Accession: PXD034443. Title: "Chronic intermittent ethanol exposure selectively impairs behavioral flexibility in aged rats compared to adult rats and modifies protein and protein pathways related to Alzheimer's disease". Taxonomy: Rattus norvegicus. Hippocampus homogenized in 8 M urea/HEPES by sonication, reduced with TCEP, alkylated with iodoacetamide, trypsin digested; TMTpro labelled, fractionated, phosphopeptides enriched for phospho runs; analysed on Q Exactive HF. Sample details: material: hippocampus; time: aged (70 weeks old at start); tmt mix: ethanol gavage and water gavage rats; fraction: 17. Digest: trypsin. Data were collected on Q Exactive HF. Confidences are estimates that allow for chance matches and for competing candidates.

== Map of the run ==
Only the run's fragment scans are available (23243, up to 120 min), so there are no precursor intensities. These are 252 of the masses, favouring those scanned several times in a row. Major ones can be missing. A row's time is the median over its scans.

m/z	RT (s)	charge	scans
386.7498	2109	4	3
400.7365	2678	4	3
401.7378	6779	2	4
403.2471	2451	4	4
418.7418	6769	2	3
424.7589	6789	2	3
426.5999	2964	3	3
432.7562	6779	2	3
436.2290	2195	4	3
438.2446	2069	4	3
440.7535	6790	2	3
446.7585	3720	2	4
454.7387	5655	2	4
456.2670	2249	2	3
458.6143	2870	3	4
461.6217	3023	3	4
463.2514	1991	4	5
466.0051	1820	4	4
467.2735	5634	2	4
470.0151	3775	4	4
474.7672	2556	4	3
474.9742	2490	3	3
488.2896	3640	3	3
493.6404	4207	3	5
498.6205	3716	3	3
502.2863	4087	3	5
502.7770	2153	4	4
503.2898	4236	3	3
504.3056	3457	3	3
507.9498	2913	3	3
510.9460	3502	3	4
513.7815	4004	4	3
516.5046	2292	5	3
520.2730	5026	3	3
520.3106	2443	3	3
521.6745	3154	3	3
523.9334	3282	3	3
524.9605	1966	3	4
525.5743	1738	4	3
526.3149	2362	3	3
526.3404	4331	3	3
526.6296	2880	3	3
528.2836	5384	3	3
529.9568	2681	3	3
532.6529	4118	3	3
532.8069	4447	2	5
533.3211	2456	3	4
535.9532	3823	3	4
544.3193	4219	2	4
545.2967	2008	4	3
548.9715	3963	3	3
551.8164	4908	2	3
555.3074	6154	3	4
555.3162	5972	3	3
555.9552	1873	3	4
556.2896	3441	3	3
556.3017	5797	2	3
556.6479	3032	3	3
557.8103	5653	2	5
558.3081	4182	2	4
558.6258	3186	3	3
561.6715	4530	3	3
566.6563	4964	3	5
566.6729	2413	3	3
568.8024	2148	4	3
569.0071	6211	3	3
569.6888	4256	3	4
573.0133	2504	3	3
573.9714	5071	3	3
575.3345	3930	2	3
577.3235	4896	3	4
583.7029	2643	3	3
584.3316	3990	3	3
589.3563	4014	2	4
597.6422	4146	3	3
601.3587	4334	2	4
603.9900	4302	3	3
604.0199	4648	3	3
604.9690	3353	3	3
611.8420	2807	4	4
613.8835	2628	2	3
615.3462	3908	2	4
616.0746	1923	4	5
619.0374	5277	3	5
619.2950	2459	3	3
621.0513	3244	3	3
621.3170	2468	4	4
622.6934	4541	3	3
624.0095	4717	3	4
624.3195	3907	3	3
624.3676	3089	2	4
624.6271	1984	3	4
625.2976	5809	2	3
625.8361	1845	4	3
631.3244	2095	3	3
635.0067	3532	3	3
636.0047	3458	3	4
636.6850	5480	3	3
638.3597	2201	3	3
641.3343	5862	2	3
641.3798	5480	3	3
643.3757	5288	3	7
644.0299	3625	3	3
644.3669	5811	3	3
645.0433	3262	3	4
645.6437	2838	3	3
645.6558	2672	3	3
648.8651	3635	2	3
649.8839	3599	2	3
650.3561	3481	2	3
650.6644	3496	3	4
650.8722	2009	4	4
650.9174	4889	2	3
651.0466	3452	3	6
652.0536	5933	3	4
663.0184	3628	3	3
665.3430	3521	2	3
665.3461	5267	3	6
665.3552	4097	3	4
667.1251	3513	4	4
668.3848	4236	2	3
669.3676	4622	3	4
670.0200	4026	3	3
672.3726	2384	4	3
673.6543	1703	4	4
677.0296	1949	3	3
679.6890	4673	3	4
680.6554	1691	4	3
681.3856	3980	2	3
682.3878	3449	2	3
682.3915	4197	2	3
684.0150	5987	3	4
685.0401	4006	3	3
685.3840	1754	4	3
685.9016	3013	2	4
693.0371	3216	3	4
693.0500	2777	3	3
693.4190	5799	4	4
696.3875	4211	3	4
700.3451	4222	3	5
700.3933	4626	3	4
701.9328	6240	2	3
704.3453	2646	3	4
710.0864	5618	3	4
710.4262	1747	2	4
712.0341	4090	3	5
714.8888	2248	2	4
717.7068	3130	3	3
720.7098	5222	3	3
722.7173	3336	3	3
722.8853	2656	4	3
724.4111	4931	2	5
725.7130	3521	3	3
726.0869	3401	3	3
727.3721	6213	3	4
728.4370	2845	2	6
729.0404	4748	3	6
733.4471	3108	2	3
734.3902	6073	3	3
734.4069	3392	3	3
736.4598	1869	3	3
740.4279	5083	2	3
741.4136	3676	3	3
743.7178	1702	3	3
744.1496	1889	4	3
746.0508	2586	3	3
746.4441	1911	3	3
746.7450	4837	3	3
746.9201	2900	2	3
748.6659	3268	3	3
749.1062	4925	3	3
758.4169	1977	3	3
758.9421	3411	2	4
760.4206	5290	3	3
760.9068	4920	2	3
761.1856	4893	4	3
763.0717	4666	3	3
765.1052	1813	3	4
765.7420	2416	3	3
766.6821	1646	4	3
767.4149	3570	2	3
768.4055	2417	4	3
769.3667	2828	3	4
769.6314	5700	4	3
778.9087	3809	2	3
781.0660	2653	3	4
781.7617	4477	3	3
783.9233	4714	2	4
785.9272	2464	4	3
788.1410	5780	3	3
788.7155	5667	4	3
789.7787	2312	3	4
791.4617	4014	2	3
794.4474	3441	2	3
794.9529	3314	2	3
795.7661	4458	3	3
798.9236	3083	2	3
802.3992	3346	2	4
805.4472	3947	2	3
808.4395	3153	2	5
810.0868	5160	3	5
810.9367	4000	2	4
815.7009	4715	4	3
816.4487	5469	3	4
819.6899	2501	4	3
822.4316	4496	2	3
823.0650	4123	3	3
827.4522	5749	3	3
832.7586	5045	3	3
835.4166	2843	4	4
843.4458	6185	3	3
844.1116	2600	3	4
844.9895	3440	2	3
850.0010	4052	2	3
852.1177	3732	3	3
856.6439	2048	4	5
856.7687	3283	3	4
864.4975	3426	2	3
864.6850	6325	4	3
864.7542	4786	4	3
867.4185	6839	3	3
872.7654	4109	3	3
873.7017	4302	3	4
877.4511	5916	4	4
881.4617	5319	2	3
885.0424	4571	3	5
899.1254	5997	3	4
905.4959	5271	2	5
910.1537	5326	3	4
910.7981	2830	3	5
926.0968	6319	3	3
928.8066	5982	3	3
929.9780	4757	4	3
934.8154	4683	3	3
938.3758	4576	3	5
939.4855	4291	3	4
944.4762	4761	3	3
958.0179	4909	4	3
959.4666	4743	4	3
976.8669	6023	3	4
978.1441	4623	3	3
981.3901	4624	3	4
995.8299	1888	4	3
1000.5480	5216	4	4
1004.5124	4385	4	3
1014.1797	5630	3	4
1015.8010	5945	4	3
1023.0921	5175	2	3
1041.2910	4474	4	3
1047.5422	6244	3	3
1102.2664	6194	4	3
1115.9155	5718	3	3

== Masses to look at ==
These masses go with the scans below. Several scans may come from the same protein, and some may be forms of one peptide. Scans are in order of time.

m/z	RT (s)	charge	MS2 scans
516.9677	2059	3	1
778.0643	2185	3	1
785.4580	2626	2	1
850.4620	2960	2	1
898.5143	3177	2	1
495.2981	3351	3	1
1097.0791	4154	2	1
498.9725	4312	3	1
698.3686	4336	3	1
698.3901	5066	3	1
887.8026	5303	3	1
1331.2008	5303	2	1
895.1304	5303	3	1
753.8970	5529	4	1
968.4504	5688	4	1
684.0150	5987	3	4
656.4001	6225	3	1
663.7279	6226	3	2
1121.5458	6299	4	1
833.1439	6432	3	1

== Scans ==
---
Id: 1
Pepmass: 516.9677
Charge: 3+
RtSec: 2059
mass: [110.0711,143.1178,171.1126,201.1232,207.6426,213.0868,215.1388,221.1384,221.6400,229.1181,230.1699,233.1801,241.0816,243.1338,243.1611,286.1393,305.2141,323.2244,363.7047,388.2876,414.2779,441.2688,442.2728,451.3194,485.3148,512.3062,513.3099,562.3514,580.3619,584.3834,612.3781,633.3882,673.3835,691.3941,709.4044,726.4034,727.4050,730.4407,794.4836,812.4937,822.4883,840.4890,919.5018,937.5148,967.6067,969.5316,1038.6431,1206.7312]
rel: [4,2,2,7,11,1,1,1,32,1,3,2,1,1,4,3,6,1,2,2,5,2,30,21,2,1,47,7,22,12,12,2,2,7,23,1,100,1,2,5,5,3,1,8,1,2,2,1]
Top hit: [+304.2071]-HAVDIEEK[+304.2071], 99%
Source protein: Septin-4 (Septin4, A0A096MJN4)
Fragment assignments: y1 +K[+304.2071] 451.3194 | y2 +E 580.3619 | y3 +E 709.4044 | y4 +I 822.4883 | y5 +D 937.5148 | b1 +[+304.2071]-H 442.2728 | b1^2+ 221.6400 | b2 +A 513.3099 | b3 +V 612.3781 | b4 +D 727.4050 | b5 +I 840.4890 | b6 +E 969.5316 | y2-H2O 562.3514 | y3-H2O 691.3941 | y5-H2O 919.5018 | a1 414.2779 | a2 485.3148 | a3 584.3834 | a5 812.4937 | internal-AV-CO 143.1178 | internal-AV 171.1126 | internal-DI-CO 201.1232 | internal-IE-CO 215.1388 | internal-DI 229.1181 | internal-IE 243.1338 | internal-AVD 286.1393 | imm H 110.0711 | cleaved tag 305.2141

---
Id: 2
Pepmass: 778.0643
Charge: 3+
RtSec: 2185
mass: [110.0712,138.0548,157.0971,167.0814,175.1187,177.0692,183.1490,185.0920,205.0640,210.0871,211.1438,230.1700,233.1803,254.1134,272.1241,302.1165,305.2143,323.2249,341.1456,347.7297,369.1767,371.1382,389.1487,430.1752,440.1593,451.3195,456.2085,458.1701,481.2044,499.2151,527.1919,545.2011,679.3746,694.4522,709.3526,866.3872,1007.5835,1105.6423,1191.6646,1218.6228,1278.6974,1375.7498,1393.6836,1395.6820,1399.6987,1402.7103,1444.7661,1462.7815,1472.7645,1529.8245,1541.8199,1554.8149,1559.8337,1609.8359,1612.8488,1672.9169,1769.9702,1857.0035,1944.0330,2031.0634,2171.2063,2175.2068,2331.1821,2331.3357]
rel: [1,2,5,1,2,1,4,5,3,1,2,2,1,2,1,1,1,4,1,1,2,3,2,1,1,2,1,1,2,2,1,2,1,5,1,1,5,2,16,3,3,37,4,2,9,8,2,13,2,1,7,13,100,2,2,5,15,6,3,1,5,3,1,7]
Top hit: M[+15.9949]GPSSSPIPSPSPSPTDSK[+304.2071]R, 98%
Source protein: Protein kinase C gamma type (Prkcg, P63319)
Fragment assignments: y1 +R 175.1187 | y3 +SK[+304.2071] 694.4522 | y3^2+ 347.7297 | y6 +PTD 1007.5835 | y8 +PS 1191.6646 | y9 +S 1278.6974 | y10 +P 1375.7498 | y11 +S 1462.7815 | y12 +P 1559.8337 | y13 +I 1672.9169 | y14 +P 1769.9702 | y15 +S 1857.0035 | y16 +S 1944.0330 | y17 +S 2031.0634 | b2 +M[+15.9949]G 205.0640 | b3 +P 302.1165 | b4 +S 389.1487 | y10-H2O^2+ 679.3746 | y11-H2O 1444.7661 | y12-H2O 1541.8199 | b4-H2O 371.1382 | b5-H2O 458.1701 | b6-CH4SO 499.2151 | b6-H2O 545.2011 | b8-CH4SO 709.3526 | a2 177.0692 | internal-PS-CO 157.0971 | internal-PS-H2O 167.0814 | internal-PI-CO 183.1490 | internal-PS 185.0920 | internal-PI 211.1438 | internal-PSS-H2O 254.1134 | internal-PSS 272.1241 | internal-PSPS 369.1767 | internal-PSSSP 456.2085 | cleaved tag 305.2143

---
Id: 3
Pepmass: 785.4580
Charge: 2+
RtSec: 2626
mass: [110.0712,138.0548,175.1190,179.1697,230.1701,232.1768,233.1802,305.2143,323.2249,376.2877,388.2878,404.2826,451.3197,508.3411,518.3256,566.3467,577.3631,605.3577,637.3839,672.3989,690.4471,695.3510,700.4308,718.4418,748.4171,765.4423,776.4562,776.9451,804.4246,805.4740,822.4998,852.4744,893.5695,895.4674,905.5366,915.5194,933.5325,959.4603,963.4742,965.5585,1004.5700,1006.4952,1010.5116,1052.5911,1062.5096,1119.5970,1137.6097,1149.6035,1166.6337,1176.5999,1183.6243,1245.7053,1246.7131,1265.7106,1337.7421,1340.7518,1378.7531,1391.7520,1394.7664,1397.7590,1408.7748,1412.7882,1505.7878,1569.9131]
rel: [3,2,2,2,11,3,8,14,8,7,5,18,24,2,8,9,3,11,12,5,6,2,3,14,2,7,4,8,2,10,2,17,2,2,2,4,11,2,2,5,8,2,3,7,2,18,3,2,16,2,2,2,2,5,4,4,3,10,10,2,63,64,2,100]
Top hit: [+304.2071]-VNSLSQADK[+304.2071], 99%
Source protein: Presequence protease, mitochondrial (Pitrm1, A0A0G2K6D5)
Fragment assignments: y1 +K[+304.2071] 451.3197 | y2 +D 566.3467 | y3 +A 637.3839 | y4 +Q 765.4423 | y5 +S 852.4744 | y6 +L 965.5585 | y7 +S 1052.5911 | y8 +N 1166.6337 | b1 +[+304.2071]-V 404.2826 | b2 +N 518.3256 | b3 +S 605.3577 | b4 +L 718.4418 | b5 +S 805.4740 | b6 +Q 933.5325 | b7 +A 1004.5700 | b8 +D 1119.5970 | y4-NH3 748.4171 | y8-NH3 1149.6035 | b4-H2O 700.4308 | b6-H2O 915.5194 | a1 376.2877 | a3 577.3631 | a4 690.4471 | a6 905.5366 | prec-H2O^2+ 776.4562 | prec-NH3^2+ 776.9451 | prec 1569.9131 | cleaved tag 305.2143

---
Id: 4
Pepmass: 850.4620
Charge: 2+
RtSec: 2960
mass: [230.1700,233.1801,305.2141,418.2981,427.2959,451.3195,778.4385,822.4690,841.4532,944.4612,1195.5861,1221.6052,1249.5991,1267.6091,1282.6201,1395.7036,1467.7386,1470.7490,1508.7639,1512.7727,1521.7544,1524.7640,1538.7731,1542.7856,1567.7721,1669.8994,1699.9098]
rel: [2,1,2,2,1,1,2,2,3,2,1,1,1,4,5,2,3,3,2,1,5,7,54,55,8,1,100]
Top hit: [+304.2071]-ISNSSEFSAK[+304.2071], carrying a sodium ion in place of a proton (+21.982 Da) at an undetermined site, 40%; or other, 60%
Source protein: Pleckstrin and Sec7 domain containing 3 (Psd3, D4A404), if the peptide is right
Fragment assignments: y1 +K[+304.2071] 451.3195 | y8 1195.5861 | y9 +S 1282.6201 | b1 +[+304.2071]-I 418.2981 | b6 944.4612 | b9 +FSA 1249.5991 | a9 1221.6052 | prec-H2O^2+ 841.4532 | prec 1699.9098 | cleaved tag 305.2141

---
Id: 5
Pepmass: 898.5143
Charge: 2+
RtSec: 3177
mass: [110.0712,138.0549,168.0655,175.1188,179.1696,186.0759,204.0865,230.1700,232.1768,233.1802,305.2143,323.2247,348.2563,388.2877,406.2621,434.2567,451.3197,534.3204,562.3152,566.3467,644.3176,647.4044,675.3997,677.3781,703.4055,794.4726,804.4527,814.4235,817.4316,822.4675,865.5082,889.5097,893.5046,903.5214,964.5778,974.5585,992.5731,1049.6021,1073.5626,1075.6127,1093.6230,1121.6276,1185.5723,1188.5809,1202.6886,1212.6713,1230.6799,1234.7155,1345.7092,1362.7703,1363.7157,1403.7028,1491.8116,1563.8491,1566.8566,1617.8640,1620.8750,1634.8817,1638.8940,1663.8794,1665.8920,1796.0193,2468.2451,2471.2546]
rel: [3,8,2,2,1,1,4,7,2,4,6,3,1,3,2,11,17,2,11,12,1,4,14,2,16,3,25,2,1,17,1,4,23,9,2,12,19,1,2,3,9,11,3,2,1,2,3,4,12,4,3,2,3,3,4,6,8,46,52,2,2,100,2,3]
Top hit: [+304.2071]-EQLFAVTHDK[+304.2071], 99%
Source protein: Presequence protease, mitochondrial (Pitrm1, A0A0G2K6D5)
Fragment assignments: y1 +K[+304.2071] 451.3197 | y2 +D 566.3467 | y3 +H 703.4055 | y4 +T 804.4527 | y5 +V 903.5214 | y6 +A 974.5585 | y7 +F 1121.6276 | y8 +L 1234.7155 | y9 +Q 1362.7703 | b1 +[+304.2071]-E 434.2567 | b2 +Q 562.3152 | b3 +L 675.3997 | b4 +F 822.4675 | b5 +A 893.5046 | b6 +V 992.5731 | b7 +T 1093.6230 | b8 +H 1230.6799 | b9 +D 1345.7092 | b7-H2O 1075.6127 | b8-H2O 1212.6713 | a1 406.2621 | a2 534.3204 | a3 647.4044 | a4 794.4726 | a5 865.5082 | a6 964.5778 | a8 1202.6886 | prec-H2O^2+ 889.5097 | prec 1796.0193 | imm H 110.0712 | cleaved tag 305.2143

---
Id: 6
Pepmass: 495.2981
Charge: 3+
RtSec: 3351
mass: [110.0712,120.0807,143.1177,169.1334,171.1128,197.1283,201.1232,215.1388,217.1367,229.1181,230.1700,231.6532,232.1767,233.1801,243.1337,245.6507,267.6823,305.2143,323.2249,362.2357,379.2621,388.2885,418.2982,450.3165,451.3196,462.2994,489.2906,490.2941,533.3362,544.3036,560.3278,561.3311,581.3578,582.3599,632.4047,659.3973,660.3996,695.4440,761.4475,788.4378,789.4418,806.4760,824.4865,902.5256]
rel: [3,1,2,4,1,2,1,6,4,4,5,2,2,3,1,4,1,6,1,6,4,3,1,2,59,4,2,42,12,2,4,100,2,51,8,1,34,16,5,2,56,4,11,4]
Top hit: [+304.2071]-GQAVELMK[+304.2071], 99%
Source protein: Protein phosphatase 1E (Ppm1e, Q80Z30)
Fragment assignments: y1 +K[+304.2071] 451.3196 | y2 +M 582.3599 | y3 +L 695.4440 | y4 +E 824.4865 | b1 +[+304.2071]-G 362.2357 | b2 +Q 490.2941 | b3 +A 561.3311 | b4 +V 660.3996 | b5 +E 789.4418 | b6 +L 902.5256 | y4-H2O 806.4760 | b3-NH3 544.3036 | a2 462.2994 | a3 533.3362 | a4 632.4047 | a5 761.4475 | prec-H2O^3+ 489.2906 | internal-AV-CO 143.1177 | internal-AV 171.1128 | internal-VE-CO 201.1232 | internal-EL-CO 215.1388 | internal-VE 229.1181 | internal-EL 243.1337 | cleaved tag 305.2143

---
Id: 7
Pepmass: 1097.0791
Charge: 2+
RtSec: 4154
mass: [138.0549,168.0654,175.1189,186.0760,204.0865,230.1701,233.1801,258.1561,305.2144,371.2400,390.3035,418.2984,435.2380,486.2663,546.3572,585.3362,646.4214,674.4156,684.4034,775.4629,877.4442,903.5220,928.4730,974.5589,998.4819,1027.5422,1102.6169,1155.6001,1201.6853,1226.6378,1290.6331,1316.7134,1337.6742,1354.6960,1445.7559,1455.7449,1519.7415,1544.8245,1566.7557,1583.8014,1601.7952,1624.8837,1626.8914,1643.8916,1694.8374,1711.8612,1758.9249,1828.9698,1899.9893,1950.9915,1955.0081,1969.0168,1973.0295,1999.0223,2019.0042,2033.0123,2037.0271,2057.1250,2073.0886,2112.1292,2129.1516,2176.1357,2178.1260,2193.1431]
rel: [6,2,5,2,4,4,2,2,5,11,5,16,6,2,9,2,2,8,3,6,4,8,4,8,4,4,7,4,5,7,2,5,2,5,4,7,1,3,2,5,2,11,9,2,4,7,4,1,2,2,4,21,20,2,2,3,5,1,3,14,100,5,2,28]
Top hit: [+304.2071]-LQQTQAQVDEVVDIM[+15.9949]R, 99%
Source protein: Vesicle-associated membrane protein 2 (Vamp2, P63045)
Fragment assignments: y1 +R 175.1189 | y3 +IM[+15.9949] 435.2380 | y7 877.4442 | y11 1290.6331 | y13 +TQ 1519.7415 | b1 +[+304.2071]-L 418.2984 | b2 +Q 546.3572 | b3 +Q 674.4156 | b4 +T 775.4629 | b5 +Q 903.5220 | b6 +A 974.5589 | b7 +Q 1102.6169 | b8 +V 1201.6853 | b9 +D 1316.7134 | b10 +E 1445.7559 | b11 +V 1544.8245 | b12 +V 1643.8916 | b13 +D 1758.9249 | y2-CH4SO 258.1561 | y3-CH4SO 371.2400 | y4-CH4SO 486.2663 | y5-CH4SO 585.3362 | y6-CH4SO 684.4034 | y8-CH4SO 928.4730 | y9-CH4SO 1027.5422 | y10-CH4SO 1155.6001 | y11-CH4SO 1226.6378 | y12-CH4SO 1354.6960 | y13-CH4SO 1455.7449 | y14-CH4SO 1583.8014 | y15-CH4SO 1711.8612 | a1 390.3035 | a3 646.4214 | prec 2193.1431 | cleaved tag 305.2144

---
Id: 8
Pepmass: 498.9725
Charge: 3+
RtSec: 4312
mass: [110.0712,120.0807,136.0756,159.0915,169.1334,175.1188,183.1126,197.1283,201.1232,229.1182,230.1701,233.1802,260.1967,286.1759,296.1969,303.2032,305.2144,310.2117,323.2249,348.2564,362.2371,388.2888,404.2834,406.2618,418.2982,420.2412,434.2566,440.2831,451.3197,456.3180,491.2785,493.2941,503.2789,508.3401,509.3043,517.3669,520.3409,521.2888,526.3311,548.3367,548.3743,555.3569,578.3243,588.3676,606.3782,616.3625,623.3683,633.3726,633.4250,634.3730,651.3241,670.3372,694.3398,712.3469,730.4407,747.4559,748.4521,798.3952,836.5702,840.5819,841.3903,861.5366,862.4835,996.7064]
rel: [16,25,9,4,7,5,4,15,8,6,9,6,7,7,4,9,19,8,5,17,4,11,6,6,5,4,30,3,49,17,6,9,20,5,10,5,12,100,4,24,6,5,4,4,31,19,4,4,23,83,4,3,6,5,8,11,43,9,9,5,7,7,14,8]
Top hit: [+304.2071]-ESILDLS[-18.0106]K[+304.2071], 90%
Source protein: U6 snRNA-associated Sm-like protein LSm7 (Lsm7, A0A8I5ZMR4)
Fragment assignments: y1 +K[+304.2071] 451.3197 | y2 +S[-18.0106] 520.3409 | y3 +L 633.4250 | y4 +D 748.4521 | y5 +L 861.5366 | b1 +[+304.2071]-E 434.2566 | b2 +S 521.2888 | b3 +I 634.3730 | b4 +L 747.4559 | b5 +D 862.4835 | y4-H2O 730.4407 | b2-H2O 503.2789 | b3-H2O 616.3625 | a1 406.2618 | a3 606.3782 | prec-NH3^3+ 493.2941 | internal-LS[-18.0106] 183.1126 | internal-SI 201.1232 | internal-LD 229.1182 | cleaved tag 305.2144

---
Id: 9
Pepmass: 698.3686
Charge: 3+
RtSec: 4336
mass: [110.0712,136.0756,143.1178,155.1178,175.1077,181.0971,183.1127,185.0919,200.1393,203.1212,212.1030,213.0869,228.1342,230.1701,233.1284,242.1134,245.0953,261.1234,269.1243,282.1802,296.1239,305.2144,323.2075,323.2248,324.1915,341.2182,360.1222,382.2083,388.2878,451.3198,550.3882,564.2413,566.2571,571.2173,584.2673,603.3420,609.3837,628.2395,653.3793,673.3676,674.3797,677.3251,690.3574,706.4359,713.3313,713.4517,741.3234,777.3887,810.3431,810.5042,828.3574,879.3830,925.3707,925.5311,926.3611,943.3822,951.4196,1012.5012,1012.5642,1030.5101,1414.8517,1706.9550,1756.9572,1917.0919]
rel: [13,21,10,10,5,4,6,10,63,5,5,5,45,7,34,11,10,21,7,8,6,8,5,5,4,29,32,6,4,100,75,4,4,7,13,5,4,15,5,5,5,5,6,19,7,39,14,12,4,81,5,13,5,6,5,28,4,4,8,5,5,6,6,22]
Top hit: NLIPM[+15.9949]DPNGLSDPYVK[+304.2071], 70%; or NLIP[+15.9949]MDPNGLSDPYVK[+304.2071], 15%; or NLIPMDP[+15.9949]NGLSDPYVK[+304.2071], 15%
Source protein: Protein kinase C gamma type (Prkcg, P63319) (or a close relative)
Fragment assignments, taking the likeliest candidate: y1 +K[+304.2071] 451.3198 | y2 +V 550.3882 | y3 +Y 713.4517 | y4 +P 810.5042 | y5 +D 925.5311 | y6 +S 1012.5642 | b2 +NL 228.1342 | b3 +I 341.2182 | b3-H2O 323.2075 | b3-NH3 324.1915 | b9-NH3 951.4196 | a2 200.1393 | internal-DP-CO 185.0919 | internal-PN 212.1030 | internal-DP 213.0869 | internal-PY-CO 233.1284 | internal-PM[+15.9949] 245.0953 | internal-PY 261.1234 | internal-PNG 269.1243 | internal-PM[+15.9949]D 360.1222 | internal-PNGL 382.2083 | internal-PM[+15.9949]DPN 571.2173 | internal-PNGLSD 584.2673 | internal-PM[+15.9949]DPNG 628.2395 | imm Y 136.0756 | cleaved tag 305.2144

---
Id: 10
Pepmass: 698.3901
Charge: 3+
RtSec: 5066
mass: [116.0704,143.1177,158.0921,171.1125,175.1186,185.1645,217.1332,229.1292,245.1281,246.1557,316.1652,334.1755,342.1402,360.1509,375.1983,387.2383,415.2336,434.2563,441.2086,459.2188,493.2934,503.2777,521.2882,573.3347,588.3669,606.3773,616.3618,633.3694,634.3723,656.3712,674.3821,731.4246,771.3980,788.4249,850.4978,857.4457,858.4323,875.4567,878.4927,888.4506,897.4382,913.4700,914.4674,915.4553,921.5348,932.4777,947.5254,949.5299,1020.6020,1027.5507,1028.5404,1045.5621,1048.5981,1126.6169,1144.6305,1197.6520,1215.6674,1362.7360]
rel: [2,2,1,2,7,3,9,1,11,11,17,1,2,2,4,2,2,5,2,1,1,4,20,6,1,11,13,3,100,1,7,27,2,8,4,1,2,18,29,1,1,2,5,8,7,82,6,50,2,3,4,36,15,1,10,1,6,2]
Top hit: [+304.2071]-ESIPFAVIGSNTVVEAR, 99%
Source protein: Septin-4 (Septin4, A0A096MJN4)
Fragment assignments: y1 +R 175.1186 | y2 +A 246.1557 | y3 +E 375.1983 | y5 +VV 573.3347 | y6 +T 674.3821 | y7 +N 788.4249 | y8 +S 875.4567 | y9 +G 932.4777 | y10 +I 1045.5621 | y11 +V 1144.6305 | y12 +A 1215.6674 | y13 +F 1362.7360 | b1 +[+304.2071]-E 434.2563 | b2 +S 521.2882 | b3 +I 634.3723 | b4 +P 731.4246 | b5 +F 878.4927 | b6 +A 949.5299 | b7 +V 1048.5981 | y1-NH3 158.0921 | y2-NH3 229.1292 | y6-H2O 656.3712 | y7-NH3 771.3980 | y8-H2O 857.4457 | y8-NH3 858.4323 | y9-H2O 914.4674 | y9-NH3 915.4553 | y10-H2O 1027.5507 | y10-NH3 1028.5404 | y11-H2O 1126.6169 | y12-H2O 1197.6520 | b2-H2O 503.2777 | b3-H2O 616.3618 | a2 493.2934 | a3 606.3773 | a5 850.4978 | a6 921.5348 | a7 1020.6020 | internal-AV-CO 143.1177 | internal-AV 171.1125 | internal-PF-CO 217.1332 | internal-PF 245.1281 | internal-PFA 316.1652 | internal-GSNT 360.1509 | internal-PFAV 415.2336

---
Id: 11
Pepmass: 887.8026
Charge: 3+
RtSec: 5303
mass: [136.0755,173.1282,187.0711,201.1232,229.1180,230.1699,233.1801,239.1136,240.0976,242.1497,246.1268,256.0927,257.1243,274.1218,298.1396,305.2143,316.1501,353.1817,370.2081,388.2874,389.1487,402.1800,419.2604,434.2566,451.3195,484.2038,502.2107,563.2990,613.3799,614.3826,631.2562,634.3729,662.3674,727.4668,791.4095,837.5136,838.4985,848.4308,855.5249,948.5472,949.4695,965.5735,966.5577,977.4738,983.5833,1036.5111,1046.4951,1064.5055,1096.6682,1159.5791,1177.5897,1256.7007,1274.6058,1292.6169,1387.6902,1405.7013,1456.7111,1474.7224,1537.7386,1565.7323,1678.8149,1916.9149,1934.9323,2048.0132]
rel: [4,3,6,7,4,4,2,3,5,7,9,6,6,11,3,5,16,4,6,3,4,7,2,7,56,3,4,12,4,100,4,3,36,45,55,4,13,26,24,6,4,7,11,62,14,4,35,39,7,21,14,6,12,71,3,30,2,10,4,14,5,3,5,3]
Top hit: [+304.2071]-EEVEGESLDLC[+57.0215]LQQLYK[+304.2071], 99%
Source protein: Protein phosphatase 1E (Ppm1e, Q80Z30)
Fragment assignments: y1 +K[+304.2071] 451.3195 | y2 +Y 614.3826 | y3 +L 727.4668 | y4 +Q 855.5249 | y5 +Q 983.5833 | y6 +L 1096.6682 | y7 +C[+57.0215] 1256.7007 | b1 +[+304.2071]-E 434.2566 | b2 +E 563.2990 | b3 +V 662.3674 | b4 +E 791.4095 | b5 +G 848.4308 | b6 +E 977.4738 | b7 +S 1064.5055 | b8 +L 1177.5897 | b9 +D 1292.6169 | b10 +L 1405.7013 | b11 +C[+57.0215] 1565.7323 | b12 +L 1678.8149 | b14 +QQ 1934.9323 | b15 +L 2048.0132 | y4-H2O 837.5136 | y4-NH3 838.4985 | y5-NH3 966.5577 | b7-H2O 1046.4951 | b8-H2O 1159.5791 | b9-H2O 1274.6058 | b10-H2O 1387.6902 | b14-H2O 1916.9149 | a3 634.3729 | a7 1036.5111 | a11 1537.7386 | internal-SL-CO 173.1282 | internal-EG 187.0711 | internal-SL 201.1232 | internal-EV 229.1180 | internal-LQ 242.1497 | internal-LC[+57.0215]-CO 246.1268 | internal-QQ 257.1243 | internal-LC[+57.0215] 274.1218 | internal-SLD-H2O 298.1396 | internal-SLD 316.1501 | internal-LQQ 370.2081 | internal-DLC[+57.0215] 389.1487 | internal-C[+57.0215]LQ 402.1800 | imm Y 136.0755 | cleaved tag 305.2143

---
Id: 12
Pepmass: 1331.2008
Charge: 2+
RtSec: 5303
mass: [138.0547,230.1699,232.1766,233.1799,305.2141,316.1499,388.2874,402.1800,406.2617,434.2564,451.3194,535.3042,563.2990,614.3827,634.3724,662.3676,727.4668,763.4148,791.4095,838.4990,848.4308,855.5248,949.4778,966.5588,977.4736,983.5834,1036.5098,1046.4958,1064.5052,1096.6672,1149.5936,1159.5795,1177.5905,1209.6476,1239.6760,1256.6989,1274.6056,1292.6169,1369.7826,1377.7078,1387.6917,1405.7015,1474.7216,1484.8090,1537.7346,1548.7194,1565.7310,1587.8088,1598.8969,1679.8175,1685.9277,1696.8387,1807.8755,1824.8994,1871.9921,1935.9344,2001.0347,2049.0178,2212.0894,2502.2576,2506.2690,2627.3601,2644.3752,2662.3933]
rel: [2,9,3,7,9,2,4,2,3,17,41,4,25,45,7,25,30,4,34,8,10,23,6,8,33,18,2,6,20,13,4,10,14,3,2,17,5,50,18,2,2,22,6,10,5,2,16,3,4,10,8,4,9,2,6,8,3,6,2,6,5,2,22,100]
The same neutral mass as scan 11, in a different charge state and at about the same time. The peaks in common include that scan's b11, y1, y2, y3, y4, y5, y6 and y7.
Top hit: [+304.2071]-EEVEGESLDLC[+57.0215]LQQLYK[+304.2071], 99%
Source protein: Protein phosphatase 1E (Ppm1e, Q80Z30)
Fragment assignments: y1 +K[+304.2071] 451.3194 | y2 +Y 614.3827 | y3 +L 727.4668 | y4 +Q 855.5248 | y5 +Q 983.5834 | y6 +L 1096.6672 | y7 +C[+57.0215] 1256.6989 | y8 +L 1369.7826 | y9 +D 1484.8090 | b1 +[+304.2071]-E 434.2564 | b2 +E 563.2990 | b3 +V 662.3676 | b4 +E 791.4095 | b5 +G 848.4308 | b6 +E 977.4736 | b7 +S 1064.5052 | b8 +L 1177.5905 | b9 +D 1292.6169 | b10 +L 1405.7015 | b11 +C[+57.0215] 1565.7310 | y4-NH3 838.4990 | y5-NH3 966.5588 | y7-NH3 1239.6760 | b7-H2O 1046.4958 | b8-H2O 1159.5795 | b9-H2O 1274.6056 | b10-H2O 1387.6917 | a1 406.2617 | a2 535.3042 | a3 634.3724 | a4 763.4148 | a6 949.4778 | a7 1036.5098 | a8 1149.5936 | a10 1377.7078 | a11 1537.7346 | internal-SLD 316.1499 | internal-C[+57.0215]LQ 402.1800 | cleaved tag 305.2141

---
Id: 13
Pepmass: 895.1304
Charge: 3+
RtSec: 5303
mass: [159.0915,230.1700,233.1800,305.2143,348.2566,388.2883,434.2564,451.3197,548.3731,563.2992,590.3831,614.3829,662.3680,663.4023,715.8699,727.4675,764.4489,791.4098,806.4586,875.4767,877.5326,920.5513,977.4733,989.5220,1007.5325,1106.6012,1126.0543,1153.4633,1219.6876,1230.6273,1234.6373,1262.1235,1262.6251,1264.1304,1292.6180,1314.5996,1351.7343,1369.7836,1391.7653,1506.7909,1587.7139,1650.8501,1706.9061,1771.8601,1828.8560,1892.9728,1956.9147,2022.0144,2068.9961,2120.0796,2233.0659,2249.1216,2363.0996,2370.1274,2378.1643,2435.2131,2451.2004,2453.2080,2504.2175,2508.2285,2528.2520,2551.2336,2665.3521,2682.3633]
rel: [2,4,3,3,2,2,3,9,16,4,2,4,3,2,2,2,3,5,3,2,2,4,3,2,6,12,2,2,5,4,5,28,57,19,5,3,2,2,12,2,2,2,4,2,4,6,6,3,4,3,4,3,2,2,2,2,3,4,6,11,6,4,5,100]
Compared with scan 12, the neutral mass is about 21.98 Da heavier. The peaks in common include that scan's b2, b3, b4, b6, y1, y2, y3 and y8. Moved by the same mass: that scan's b9 to 1314.5996, b11 to 1587.7139, y9 to 1506.7909.
Top hit: [+304.2071]-EEVEGESLDLC[+57.0215]LQQLYK[+304.2071], carrying a sodium ion in place of a proton (+21.982 Da) at an undetermined site, 90%
Source protein: Protein phosphatase 1E (Ppm1e, Q80Z30)
Fragment assignments: y1 +K[+304.2071] 451.3197 | y2 +Y 614.3829 | y3 +L 727.4675 | y8 1369.7836 | y9 +D[+21.9819] 1506.7909 | y11 +SL 1706.9061 | y13 +GE 1892.9728 | y14 +E 2022.0144 | b1 +[+304.2071]-E 434.2564 | b2 +E 563.2992 | b3 +V 662.3680 | b4 +E 791.4098 | b6 +GE 977.4733 | b9 +SLD[+21.9819] 1314.5996 | b11 +LC[+57.0215] 1587.7139 | b13 +LQ 1828.8560 | b14 +Q 1956.9147 | b16 +LY 2233.0659 | cleaved tag 305.2143

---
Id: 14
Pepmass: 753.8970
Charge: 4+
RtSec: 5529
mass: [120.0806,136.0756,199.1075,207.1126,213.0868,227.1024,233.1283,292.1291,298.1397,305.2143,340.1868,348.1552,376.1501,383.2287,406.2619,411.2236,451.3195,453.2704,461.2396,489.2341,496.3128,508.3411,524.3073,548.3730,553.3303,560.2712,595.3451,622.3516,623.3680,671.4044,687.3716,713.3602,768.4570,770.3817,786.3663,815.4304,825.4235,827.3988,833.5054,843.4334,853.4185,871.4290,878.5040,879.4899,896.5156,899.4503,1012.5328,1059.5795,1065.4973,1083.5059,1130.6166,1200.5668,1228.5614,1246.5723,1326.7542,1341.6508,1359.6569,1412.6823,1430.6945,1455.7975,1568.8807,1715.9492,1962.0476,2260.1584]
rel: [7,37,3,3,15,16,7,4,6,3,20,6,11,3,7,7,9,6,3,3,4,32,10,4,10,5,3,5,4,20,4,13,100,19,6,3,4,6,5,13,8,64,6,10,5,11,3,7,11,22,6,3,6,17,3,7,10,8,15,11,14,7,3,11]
Top hit: [+304.2071]-TFC[+57.0215]GTPDYIAPEIIAYQPYGK[+304.2071], 99%
Source protein: Protein kinase C gamma type (Prkcg, P63319) (or a close relative)
Fragment assignments: y1 +K[+304.2071] 451.3195 | y2 +G 508.3411 | y3 +Y 671.4044 | y4 +P 768.4570 | y5 +Q 896.5156 | y6 +Y 1059.5795 | y7 +A 1130.6166 | y8^2+ +I 622.3516 | b1 +[+304.2071]-T 406.2619 | b2 +F 553.3303 | b3 +C[+57.0215] 713.3602 | b4 +G 770.3817 | b5 +T 871.4290 | b7 +PD 1083.5059 | b8 +Y 1246.5723 | b9 +I 1359.6569 | b10 +A 1430.6945 | y5-NH3 879.4899 | b5-H2O 853.4185 | b7-H2O 1065.4973 | b8-H2O 1228.5614 | b9-H2O 1341.6508 | b10-H2O 1412.6823 | a5 843.4334 | internal-TP 199.1075 | internal-PD 213.0868 | internal-PE 227.1024 | internal-YQ 292.1291 | internal-APE 298.1397 | internal-PEI 340.1868 | internal-PDY 376.1501 | internal-IAPE 411.2236 | internal-PEII 453.2704 | internal-PDYI 489.2341 | internal-PEIIA 524.3073 | internal-PDYIA 560.2712 | internal-PEIIAY 687.3716 | imm F 120.0806 | imm Y 136.0756 | cleaved tag 305.2143

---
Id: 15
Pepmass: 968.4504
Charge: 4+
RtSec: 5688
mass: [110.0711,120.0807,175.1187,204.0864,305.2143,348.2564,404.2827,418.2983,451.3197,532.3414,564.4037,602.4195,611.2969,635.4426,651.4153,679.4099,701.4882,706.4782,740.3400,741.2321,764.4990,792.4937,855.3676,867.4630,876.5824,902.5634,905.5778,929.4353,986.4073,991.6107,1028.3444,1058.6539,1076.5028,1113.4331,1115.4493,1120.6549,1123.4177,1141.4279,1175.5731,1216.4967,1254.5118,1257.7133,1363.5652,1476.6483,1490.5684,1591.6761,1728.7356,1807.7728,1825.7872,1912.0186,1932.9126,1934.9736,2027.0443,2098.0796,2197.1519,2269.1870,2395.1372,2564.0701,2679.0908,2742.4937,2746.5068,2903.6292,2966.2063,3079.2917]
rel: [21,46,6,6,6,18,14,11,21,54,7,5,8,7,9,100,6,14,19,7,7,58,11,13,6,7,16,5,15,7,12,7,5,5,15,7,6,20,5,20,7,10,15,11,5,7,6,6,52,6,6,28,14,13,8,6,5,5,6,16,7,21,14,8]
Top hit: [+304.2071]-VQFILGTEDDDEEHIPHDLFTEMDELC[+57.0215]YR, 99%
Source protein: Sodium bicarbonate cotransporter 3 (Slc4a7, Q9R1N3)
Fragment assignments: y1 +R 175.1187 | y4 +LC[+57.0215]Y 611.2969 | y5 +E 740.3400 | y6 +D 855.3676 | y7 +M 986.4073 | y8 +E 1115.4493 | y9 +T 1216.4967 | y10 +F 1363.5652 | y11 +L 1476.6483 | y12 +D 1591.6761 | y13 +H 1728.7356 | y14 +P 1825.7872 | y20 2564.0701 | y21 +D 2679.0908 | y24 +GTE 2966.2063 | y25 +L 3079.2917 | b1 +[+304.2071]-V 404.2827 | b2 +Q 532.3414 | b3 +F 679.4099 | b4 +I 792.4937 | b5 +L 905.5778 | b14 1932.9126 | b18 2395.1372 | y14-H2O 1807.7728 | a3 651.4153 | a4 764.4990 | imm H 110.0711 | imm F 120.0807 | cleaved tag 305.2143

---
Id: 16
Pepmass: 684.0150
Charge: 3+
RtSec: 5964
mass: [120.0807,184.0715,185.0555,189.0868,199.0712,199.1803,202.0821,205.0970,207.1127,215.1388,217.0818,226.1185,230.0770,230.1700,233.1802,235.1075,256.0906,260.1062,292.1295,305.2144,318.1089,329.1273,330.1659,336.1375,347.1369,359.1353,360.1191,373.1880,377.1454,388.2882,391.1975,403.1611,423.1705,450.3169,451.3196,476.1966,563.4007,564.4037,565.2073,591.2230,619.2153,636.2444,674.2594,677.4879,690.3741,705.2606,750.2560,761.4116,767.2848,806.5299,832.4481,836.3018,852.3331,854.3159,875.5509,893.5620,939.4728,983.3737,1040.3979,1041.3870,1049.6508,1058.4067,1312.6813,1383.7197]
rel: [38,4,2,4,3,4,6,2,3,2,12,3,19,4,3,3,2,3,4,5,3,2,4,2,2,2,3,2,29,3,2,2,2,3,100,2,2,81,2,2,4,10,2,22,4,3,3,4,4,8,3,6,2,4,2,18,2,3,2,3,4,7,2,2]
Top hit: NDFMGAMSFGVSELLK[+304.2071], 99%
Source protein: Protein kinase C gamma type (Prkcg, P63319)
Fragment assignments: y1 +K[+304.2071] 451.3196 | y2 +L 564.4037 | y3 +L 677.4879 | y4 +E 806.5299 | y5 +S 893.5620 | y7 +GV 1049.6508 | b2 +ND 230.0770 | b3 +F 377.1454 | b5 +MG 565.2073 | b6 +A 636.2444 | b7 +M 767.2848 | b8 +S 854.3159 | b10 +FG 1058.4067 | y5-H2O 875.5509 | b3-H2O 359.1353 | b3-NH3 360.1191 | b6-NH3 619.2153 | b7-NH3 750.2560 | b8-H2O 836.3018 | b9-H2O 983.3737 | b10-H2O 1040.3979 | b10-NH3 1041.3870 | a2 202.0821 | internal-SE-CO 189.0868 | internal-SE-H2O 199.0712 | internal-FG 205.0970 | internal-SF-CO 207.1127 | internal-SE 217.0818 | internal-SF 235.1075 | internal-MGA 260.1062 | internal-SFG 292.1295 | internal-SEL 330.1659 | internal-FMG 336.1375 | internal-GAMS 347.1369 | internal-SFGV 391.1975 | internal-MSFG 423.1705 | imm F 120.0807 | cleaved tag 305.2144

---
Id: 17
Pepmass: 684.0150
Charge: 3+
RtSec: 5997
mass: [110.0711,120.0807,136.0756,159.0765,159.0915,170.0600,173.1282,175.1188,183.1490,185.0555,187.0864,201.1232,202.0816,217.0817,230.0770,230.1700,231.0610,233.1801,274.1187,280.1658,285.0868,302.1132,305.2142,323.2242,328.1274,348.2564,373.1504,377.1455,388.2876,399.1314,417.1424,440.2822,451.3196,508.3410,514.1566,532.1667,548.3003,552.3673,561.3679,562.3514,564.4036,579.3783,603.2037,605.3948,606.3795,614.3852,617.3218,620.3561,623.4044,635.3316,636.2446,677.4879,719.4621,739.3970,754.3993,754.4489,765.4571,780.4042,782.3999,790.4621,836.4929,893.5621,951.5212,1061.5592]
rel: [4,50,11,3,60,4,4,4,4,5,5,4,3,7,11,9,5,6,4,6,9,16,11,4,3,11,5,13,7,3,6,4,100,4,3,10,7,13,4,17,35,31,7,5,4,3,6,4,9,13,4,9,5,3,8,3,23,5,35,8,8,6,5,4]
The same precursor as scan 16. Recurring here: scan 16's b2, b3, b6, y1, y2, y3 and y5.
Top hit: NDFMGAMSFGVSELLK[+304.2071], 90%
Source protein: Protein kinase C gamma type (Prkcg, P63319)
Fragment assignments: y1 +K[+304.2071] 451.3196 | y2 +L 564.4036 | y3 +L 677.4879 | y5 +SE 893.5621 | b2 +ND 230.0770 | b3 +F 377.1455 | b6 +MGA 636.2446 | a2 202.0816 | imm F 120.0807 | cleaved tag 305.2142

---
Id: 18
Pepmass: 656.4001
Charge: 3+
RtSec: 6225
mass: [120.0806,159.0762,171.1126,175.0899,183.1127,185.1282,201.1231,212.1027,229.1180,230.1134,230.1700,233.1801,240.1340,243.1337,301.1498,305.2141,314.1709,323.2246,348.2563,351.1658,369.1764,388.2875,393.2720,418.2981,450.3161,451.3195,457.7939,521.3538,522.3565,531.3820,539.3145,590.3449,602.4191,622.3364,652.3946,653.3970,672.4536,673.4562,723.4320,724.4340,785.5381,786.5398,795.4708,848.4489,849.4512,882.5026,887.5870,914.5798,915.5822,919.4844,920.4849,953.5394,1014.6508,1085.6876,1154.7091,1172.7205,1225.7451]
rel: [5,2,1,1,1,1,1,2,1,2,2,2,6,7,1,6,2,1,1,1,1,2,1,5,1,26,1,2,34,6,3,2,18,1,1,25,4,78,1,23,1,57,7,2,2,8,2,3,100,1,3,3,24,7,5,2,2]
Top hit: [+304.2071]-LLAALEVASAAMAK[+304.2071], 99%
Source protein: Serine/threonine-protein kinase ULK3 (Ulk3, D3ZHP7)
Fragment assignments: y1 +K[+304.2071] 451.3195 | y2 +A 522.3565 | y3 +M 653.3970 | y4 +A 724.4340 | y5 +A 795.4708 | y6 +S 882.5026 | y7 +A 953.5394 | b1 +[+304.2071]-L 418.2981 | b2 +L 531.3820 | b3 +A 602.4191 | b4 +A 673.4562 | b5 +L 786.5398 | b6 +E 915.5822 | b7 +V 1014.6508 | b8 +A 1085.6876 | b9 +S 1172.7205 | b9-H2O 1154.7091 | b10-H2O 1225.7451 | a6 887.5870 | internal-AS 159.0762 | internal-VA 171.1126 | internal-LA 185.1282 | internal-EV-CO 201.1231 | internal-ASA-H2O 212.1027 | internal-EV 229.1180 | internal-ASA 230.1134 | internal-LE 243.1337 | internal-ASAA 301.1498 | internal-ALE 314.1709 | cleaved tag 305.2141

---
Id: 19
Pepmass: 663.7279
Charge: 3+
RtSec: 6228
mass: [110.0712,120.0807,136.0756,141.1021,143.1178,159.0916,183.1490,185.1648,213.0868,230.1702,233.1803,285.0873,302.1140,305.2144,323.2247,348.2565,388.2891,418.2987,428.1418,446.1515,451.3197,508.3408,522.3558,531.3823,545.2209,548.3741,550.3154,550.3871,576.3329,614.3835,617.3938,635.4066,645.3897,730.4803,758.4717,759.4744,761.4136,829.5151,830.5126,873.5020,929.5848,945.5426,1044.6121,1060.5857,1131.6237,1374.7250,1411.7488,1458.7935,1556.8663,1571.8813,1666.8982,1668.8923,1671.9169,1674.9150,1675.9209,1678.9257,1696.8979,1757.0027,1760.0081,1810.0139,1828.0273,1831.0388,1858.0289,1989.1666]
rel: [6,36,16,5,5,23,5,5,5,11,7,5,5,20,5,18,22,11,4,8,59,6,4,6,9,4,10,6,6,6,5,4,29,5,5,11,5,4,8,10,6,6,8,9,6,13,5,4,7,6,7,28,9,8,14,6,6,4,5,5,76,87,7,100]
Top hit: [+304.2071]-LITQRVSAAMYK[+304.2071], 25%; or other, 75%
Fragment assignments: y1 +K[+304.2071] 451.3197 | y2 +Y 614.3835 | y10 1458.7935 | y11 +I 1571.8813 | b1 +[+304.2071]-L 418.2987 | b2 +I 531.3823 | imm Y 136.0756 | cleaved tag 305.2144

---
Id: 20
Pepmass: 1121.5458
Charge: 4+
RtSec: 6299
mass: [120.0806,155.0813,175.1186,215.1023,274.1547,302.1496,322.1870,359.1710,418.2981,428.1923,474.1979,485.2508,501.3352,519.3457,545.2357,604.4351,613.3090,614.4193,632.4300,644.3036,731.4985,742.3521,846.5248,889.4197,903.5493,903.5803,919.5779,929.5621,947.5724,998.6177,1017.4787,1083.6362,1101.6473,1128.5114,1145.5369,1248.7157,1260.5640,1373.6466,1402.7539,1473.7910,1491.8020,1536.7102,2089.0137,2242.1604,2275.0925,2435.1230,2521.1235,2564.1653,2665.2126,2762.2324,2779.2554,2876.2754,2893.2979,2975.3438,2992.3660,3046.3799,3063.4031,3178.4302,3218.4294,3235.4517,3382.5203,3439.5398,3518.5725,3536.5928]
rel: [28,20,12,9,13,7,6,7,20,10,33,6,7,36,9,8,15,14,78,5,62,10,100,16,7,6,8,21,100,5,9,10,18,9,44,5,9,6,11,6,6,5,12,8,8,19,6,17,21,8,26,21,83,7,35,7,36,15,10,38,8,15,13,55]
Top hit: [+304.2071]-LTIVDTPGFGDAVNNTEC[+57.0215]WRPVAEYIDQQFEQYFR, 99%
Source protein: Septin-4 (Septin4, A0A096MJN4)
Fragment assignments: y1 +R 175.1186 | y2 +F 322.1870 | y3 +Y 485.2508 | y4 +Q 613.3090 | y5 +E 742.3521 | y6 +F 889.4197 | y7 +Q 1017.4787 | y8 +Q 1145.5369 | y9 +D 1260.5640 | y10 +I 1373.6466 | y11 +Y 1536.7102 | y16 2089.0137 | y17 +W 2275.0925 | y18 +C[+57.0215] 2435.1230 | y19 +E 2564.1653 | y20 +T 2665.2126 | y21 +N 2779.2554 | y22 +N 2893.2979 | y23 +V 2992.3660 | y24 +A 3063.4031 | y25 +D 3178.4302 | y26 +G 3235.4517 | y27 +F 3382.5203 | y28 +G 3439.5398 | y29 +P 3536.5928 | b1 +[+304.2071]-L 418.2981 | b2 +T 519.3457 | b3 +I 632.4300 | b4 +V 731.4985 | b5 +D 846.5248 | b6 +T 947.5724 | b8 +PG 1101.6473 | b9 +F 1248.7157 | b12 +GDA 1491.8020 | y8-NH3 1128.5114 | y21-NH3 2762.2324 | y22-NH3 2876.2754 | y23-NH3 2975.3438 | y24-NH3 3046.3799 | y26-NH3 3218.4294 | y29-H2O 3518.5725 | b2-H2O 501.3352 | b3-H2O 614.4193 | b6-H2O 929.5621 | b8-H2O 1083.6362 | b11-H2O 1402.7539 | b12-H2O 1473.7910 | a3 604.4351 | a6 919.5779 | internal-PG 155.0813 | internal-VD 215.1023 | internal-PGF 302.1496 | internal-PGFG 359.1710 | internal-PGFGD 474.1979 | internal-PGFGDA 545.2357 | imm F 120.0806

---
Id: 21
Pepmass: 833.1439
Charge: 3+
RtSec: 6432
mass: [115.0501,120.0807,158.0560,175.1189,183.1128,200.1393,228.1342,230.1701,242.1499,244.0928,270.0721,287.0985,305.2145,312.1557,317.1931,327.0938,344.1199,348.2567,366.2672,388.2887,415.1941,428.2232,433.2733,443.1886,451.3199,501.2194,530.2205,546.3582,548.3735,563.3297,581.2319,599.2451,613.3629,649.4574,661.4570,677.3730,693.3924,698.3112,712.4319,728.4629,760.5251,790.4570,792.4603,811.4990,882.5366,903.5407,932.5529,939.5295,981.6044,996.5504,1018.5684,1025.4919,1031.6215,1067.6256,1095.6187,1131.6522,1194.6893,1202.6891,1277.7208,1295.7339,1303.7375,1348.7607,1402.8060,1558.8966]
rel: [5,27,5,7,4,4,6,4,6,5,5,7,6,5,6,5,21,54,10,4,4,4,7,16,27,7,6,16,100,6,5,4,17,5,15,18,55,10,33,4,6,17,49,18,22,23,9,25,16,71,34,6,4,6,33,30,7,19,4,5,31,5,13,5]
Top hit: [+304.2071]-QLM[+15.9949]VFGVVTAIDLLNFVAAR, 99%
Source protein: Cystathionine beta-synthase (Cbs, P32232)
Fragment assignments: y1 +R 175.1189 | y3 +AA 317.1931 | y5 +FV 563.3297 | y6 +N 677.3730 | y7 +L 790.4570 | y8 +L 903.5407 | y9 +D 1018.5684 | y10 +I 1131.6522 | y11 +A 1202.6891 | y12 +T 1303.7375 | y13 +V 1402.8060 | y15 +GV 1558.8966 | b1 +[+304.2071]-Q 433.2733 | b2 +L 546.3582 | b3 +M[+15.9949] 693.3924 | b4 +V 792.4603 | b5 +F 939.5295 | b6 +G 996.5504 | b7 +V 1095.6187 | b8 +V 1194.6893 | b9 +T 1295.7339 | b4-CH4SO 728.4629 | b6-CH4SO 932.5529 | b7-CH4SO 1031.6215 | b9-H2O 1277.7208 | b10-H2O 1348.7607 | a7 1067.6256 | internal-LN-CO 200.1393 | internal-LN 228.1342 | internal-VAA 242.1499 | imm F 120.0807 | cleaved tag 305.2145

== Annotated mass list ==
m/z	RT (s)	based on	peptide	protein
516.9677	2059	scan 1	[+304.2071]-HAVDIEEK[+304.2071]	Septin4
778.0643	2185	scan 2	M[+15.9949]GPSSSPIPSPSPSPTDSK[+304.2071]R	Prkcg
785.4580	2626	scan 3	[+304.2071]-VNSLSQADK[+304.2071]	Pitrm1
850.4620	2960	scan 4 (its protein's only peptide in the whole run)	[+304.2071]-ISNSSEFSAK[+304.2071] with a sodium ion in place of a proton (+21.982 Da) (unlocalised) (only a guess)	Psd3, if the peptide is right (rests on one peptide)
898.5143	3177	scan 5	[+304.2071]-EQLFAVTHDK[+304.2071]	Pitrm1
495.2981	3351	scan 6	[+304.2071]-GQAVELMK[+304.2071]	Ppm1e
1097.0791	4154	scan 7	[+304.2071]-LQQTQAQVDEVVDIM[+15.9949]R	Vamp2
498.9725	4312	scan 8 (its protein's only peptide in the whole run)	[+304.2071]-ESILDLS[-18.0106]K[+304.2071]	Lsm7 (rests on one peptide)
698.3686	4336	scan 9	NLIPM[+15.9949]DPNGLSDPYVK[+304.2071] (site uncertain)	Prkcg (or a close relative)
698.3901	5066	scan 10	[+304.2071]-ESIPFAVIGSNTVVEAR	Septin4
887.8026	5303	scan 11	[+304.2071]-EEVEGESLDLC[+57.0215]LQQLYK[+304.2071]	Ppm1e
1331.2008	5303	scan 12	[+304.2071]-EEVEGESLDLC[+57.0215]LQQLYK[+304.2071]	Ppm1e
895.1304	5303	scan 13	[+304.2071]-EEVEGESLDLC[+57.0215]LQQLYK[+304.2071] and a sodium ion in place of a proton (+21.982 Da), position not fixed by the fragments	Ppm1e
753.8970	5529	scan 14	[+304.2071]-TFC[+57.0215]GTPDYIAPEIIAYQPYGK[+304.2071]	Prkcg (or a close relative)
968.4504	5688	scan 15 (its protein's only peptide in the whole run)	[+304.2071]-VQFILGTEDDDEEHIPHDLFTEMDELC[+57.0215]YR	Slc4a7 (rests on one peptide)
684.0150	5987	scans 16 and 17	NDFMGAMSFGVSELLK[+304.2071]	Prkcg
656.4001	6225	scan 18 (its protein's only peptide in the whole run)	[+304.2071]-LLAALEVASAAMAK[+304.2071]	Ulk3 (rests on one peptide)
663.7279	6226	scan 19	[+304.2071]-LITQRVSAAMYK[+304.2071] (only a guess)	-
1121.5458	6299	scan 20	[+304.2071]-LTIVDTPGFGDAVNNTEC[+57.0215]WRPVAEYIDQQFEQYFR	Septin4
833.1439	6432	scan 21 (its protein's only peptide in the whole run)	[+304.2071]-QLM[+15.9949]VFGVVTAIDLLNFVAAR	Cbs (rests on one peptide)

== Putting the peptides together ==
- Scans 1, 10 and 20: 3 peptides of Septin-4 (Septin4, A0A096MJN4). These scans cover residues 172-179, 185-219 and 321-337 of its 459 residues.
- Scans 2, 9, 14, 16 and 17: 4 peptides of Protein kinase C gamma type (Prkcg, P63319). These scans cover residues 182-197, 253-268, 317-336 and 514-534 of its 697 residues. 2 of the peptides could also come from a close relative.
- Scans 3 and 5: 2 peptides of Presequence protease, mitochondrial (Pitrm1, A0A0G2K6D5). These scans cover residues 525-533 and 989-998 of its 1035 residues.
- Scans 6, 11, 12 and 13: 2 peptides of Protein phosphatase 1E (Ppm1e, Q80Z30). These scans cover residues 135-151 and 355-362 of its 750 residues.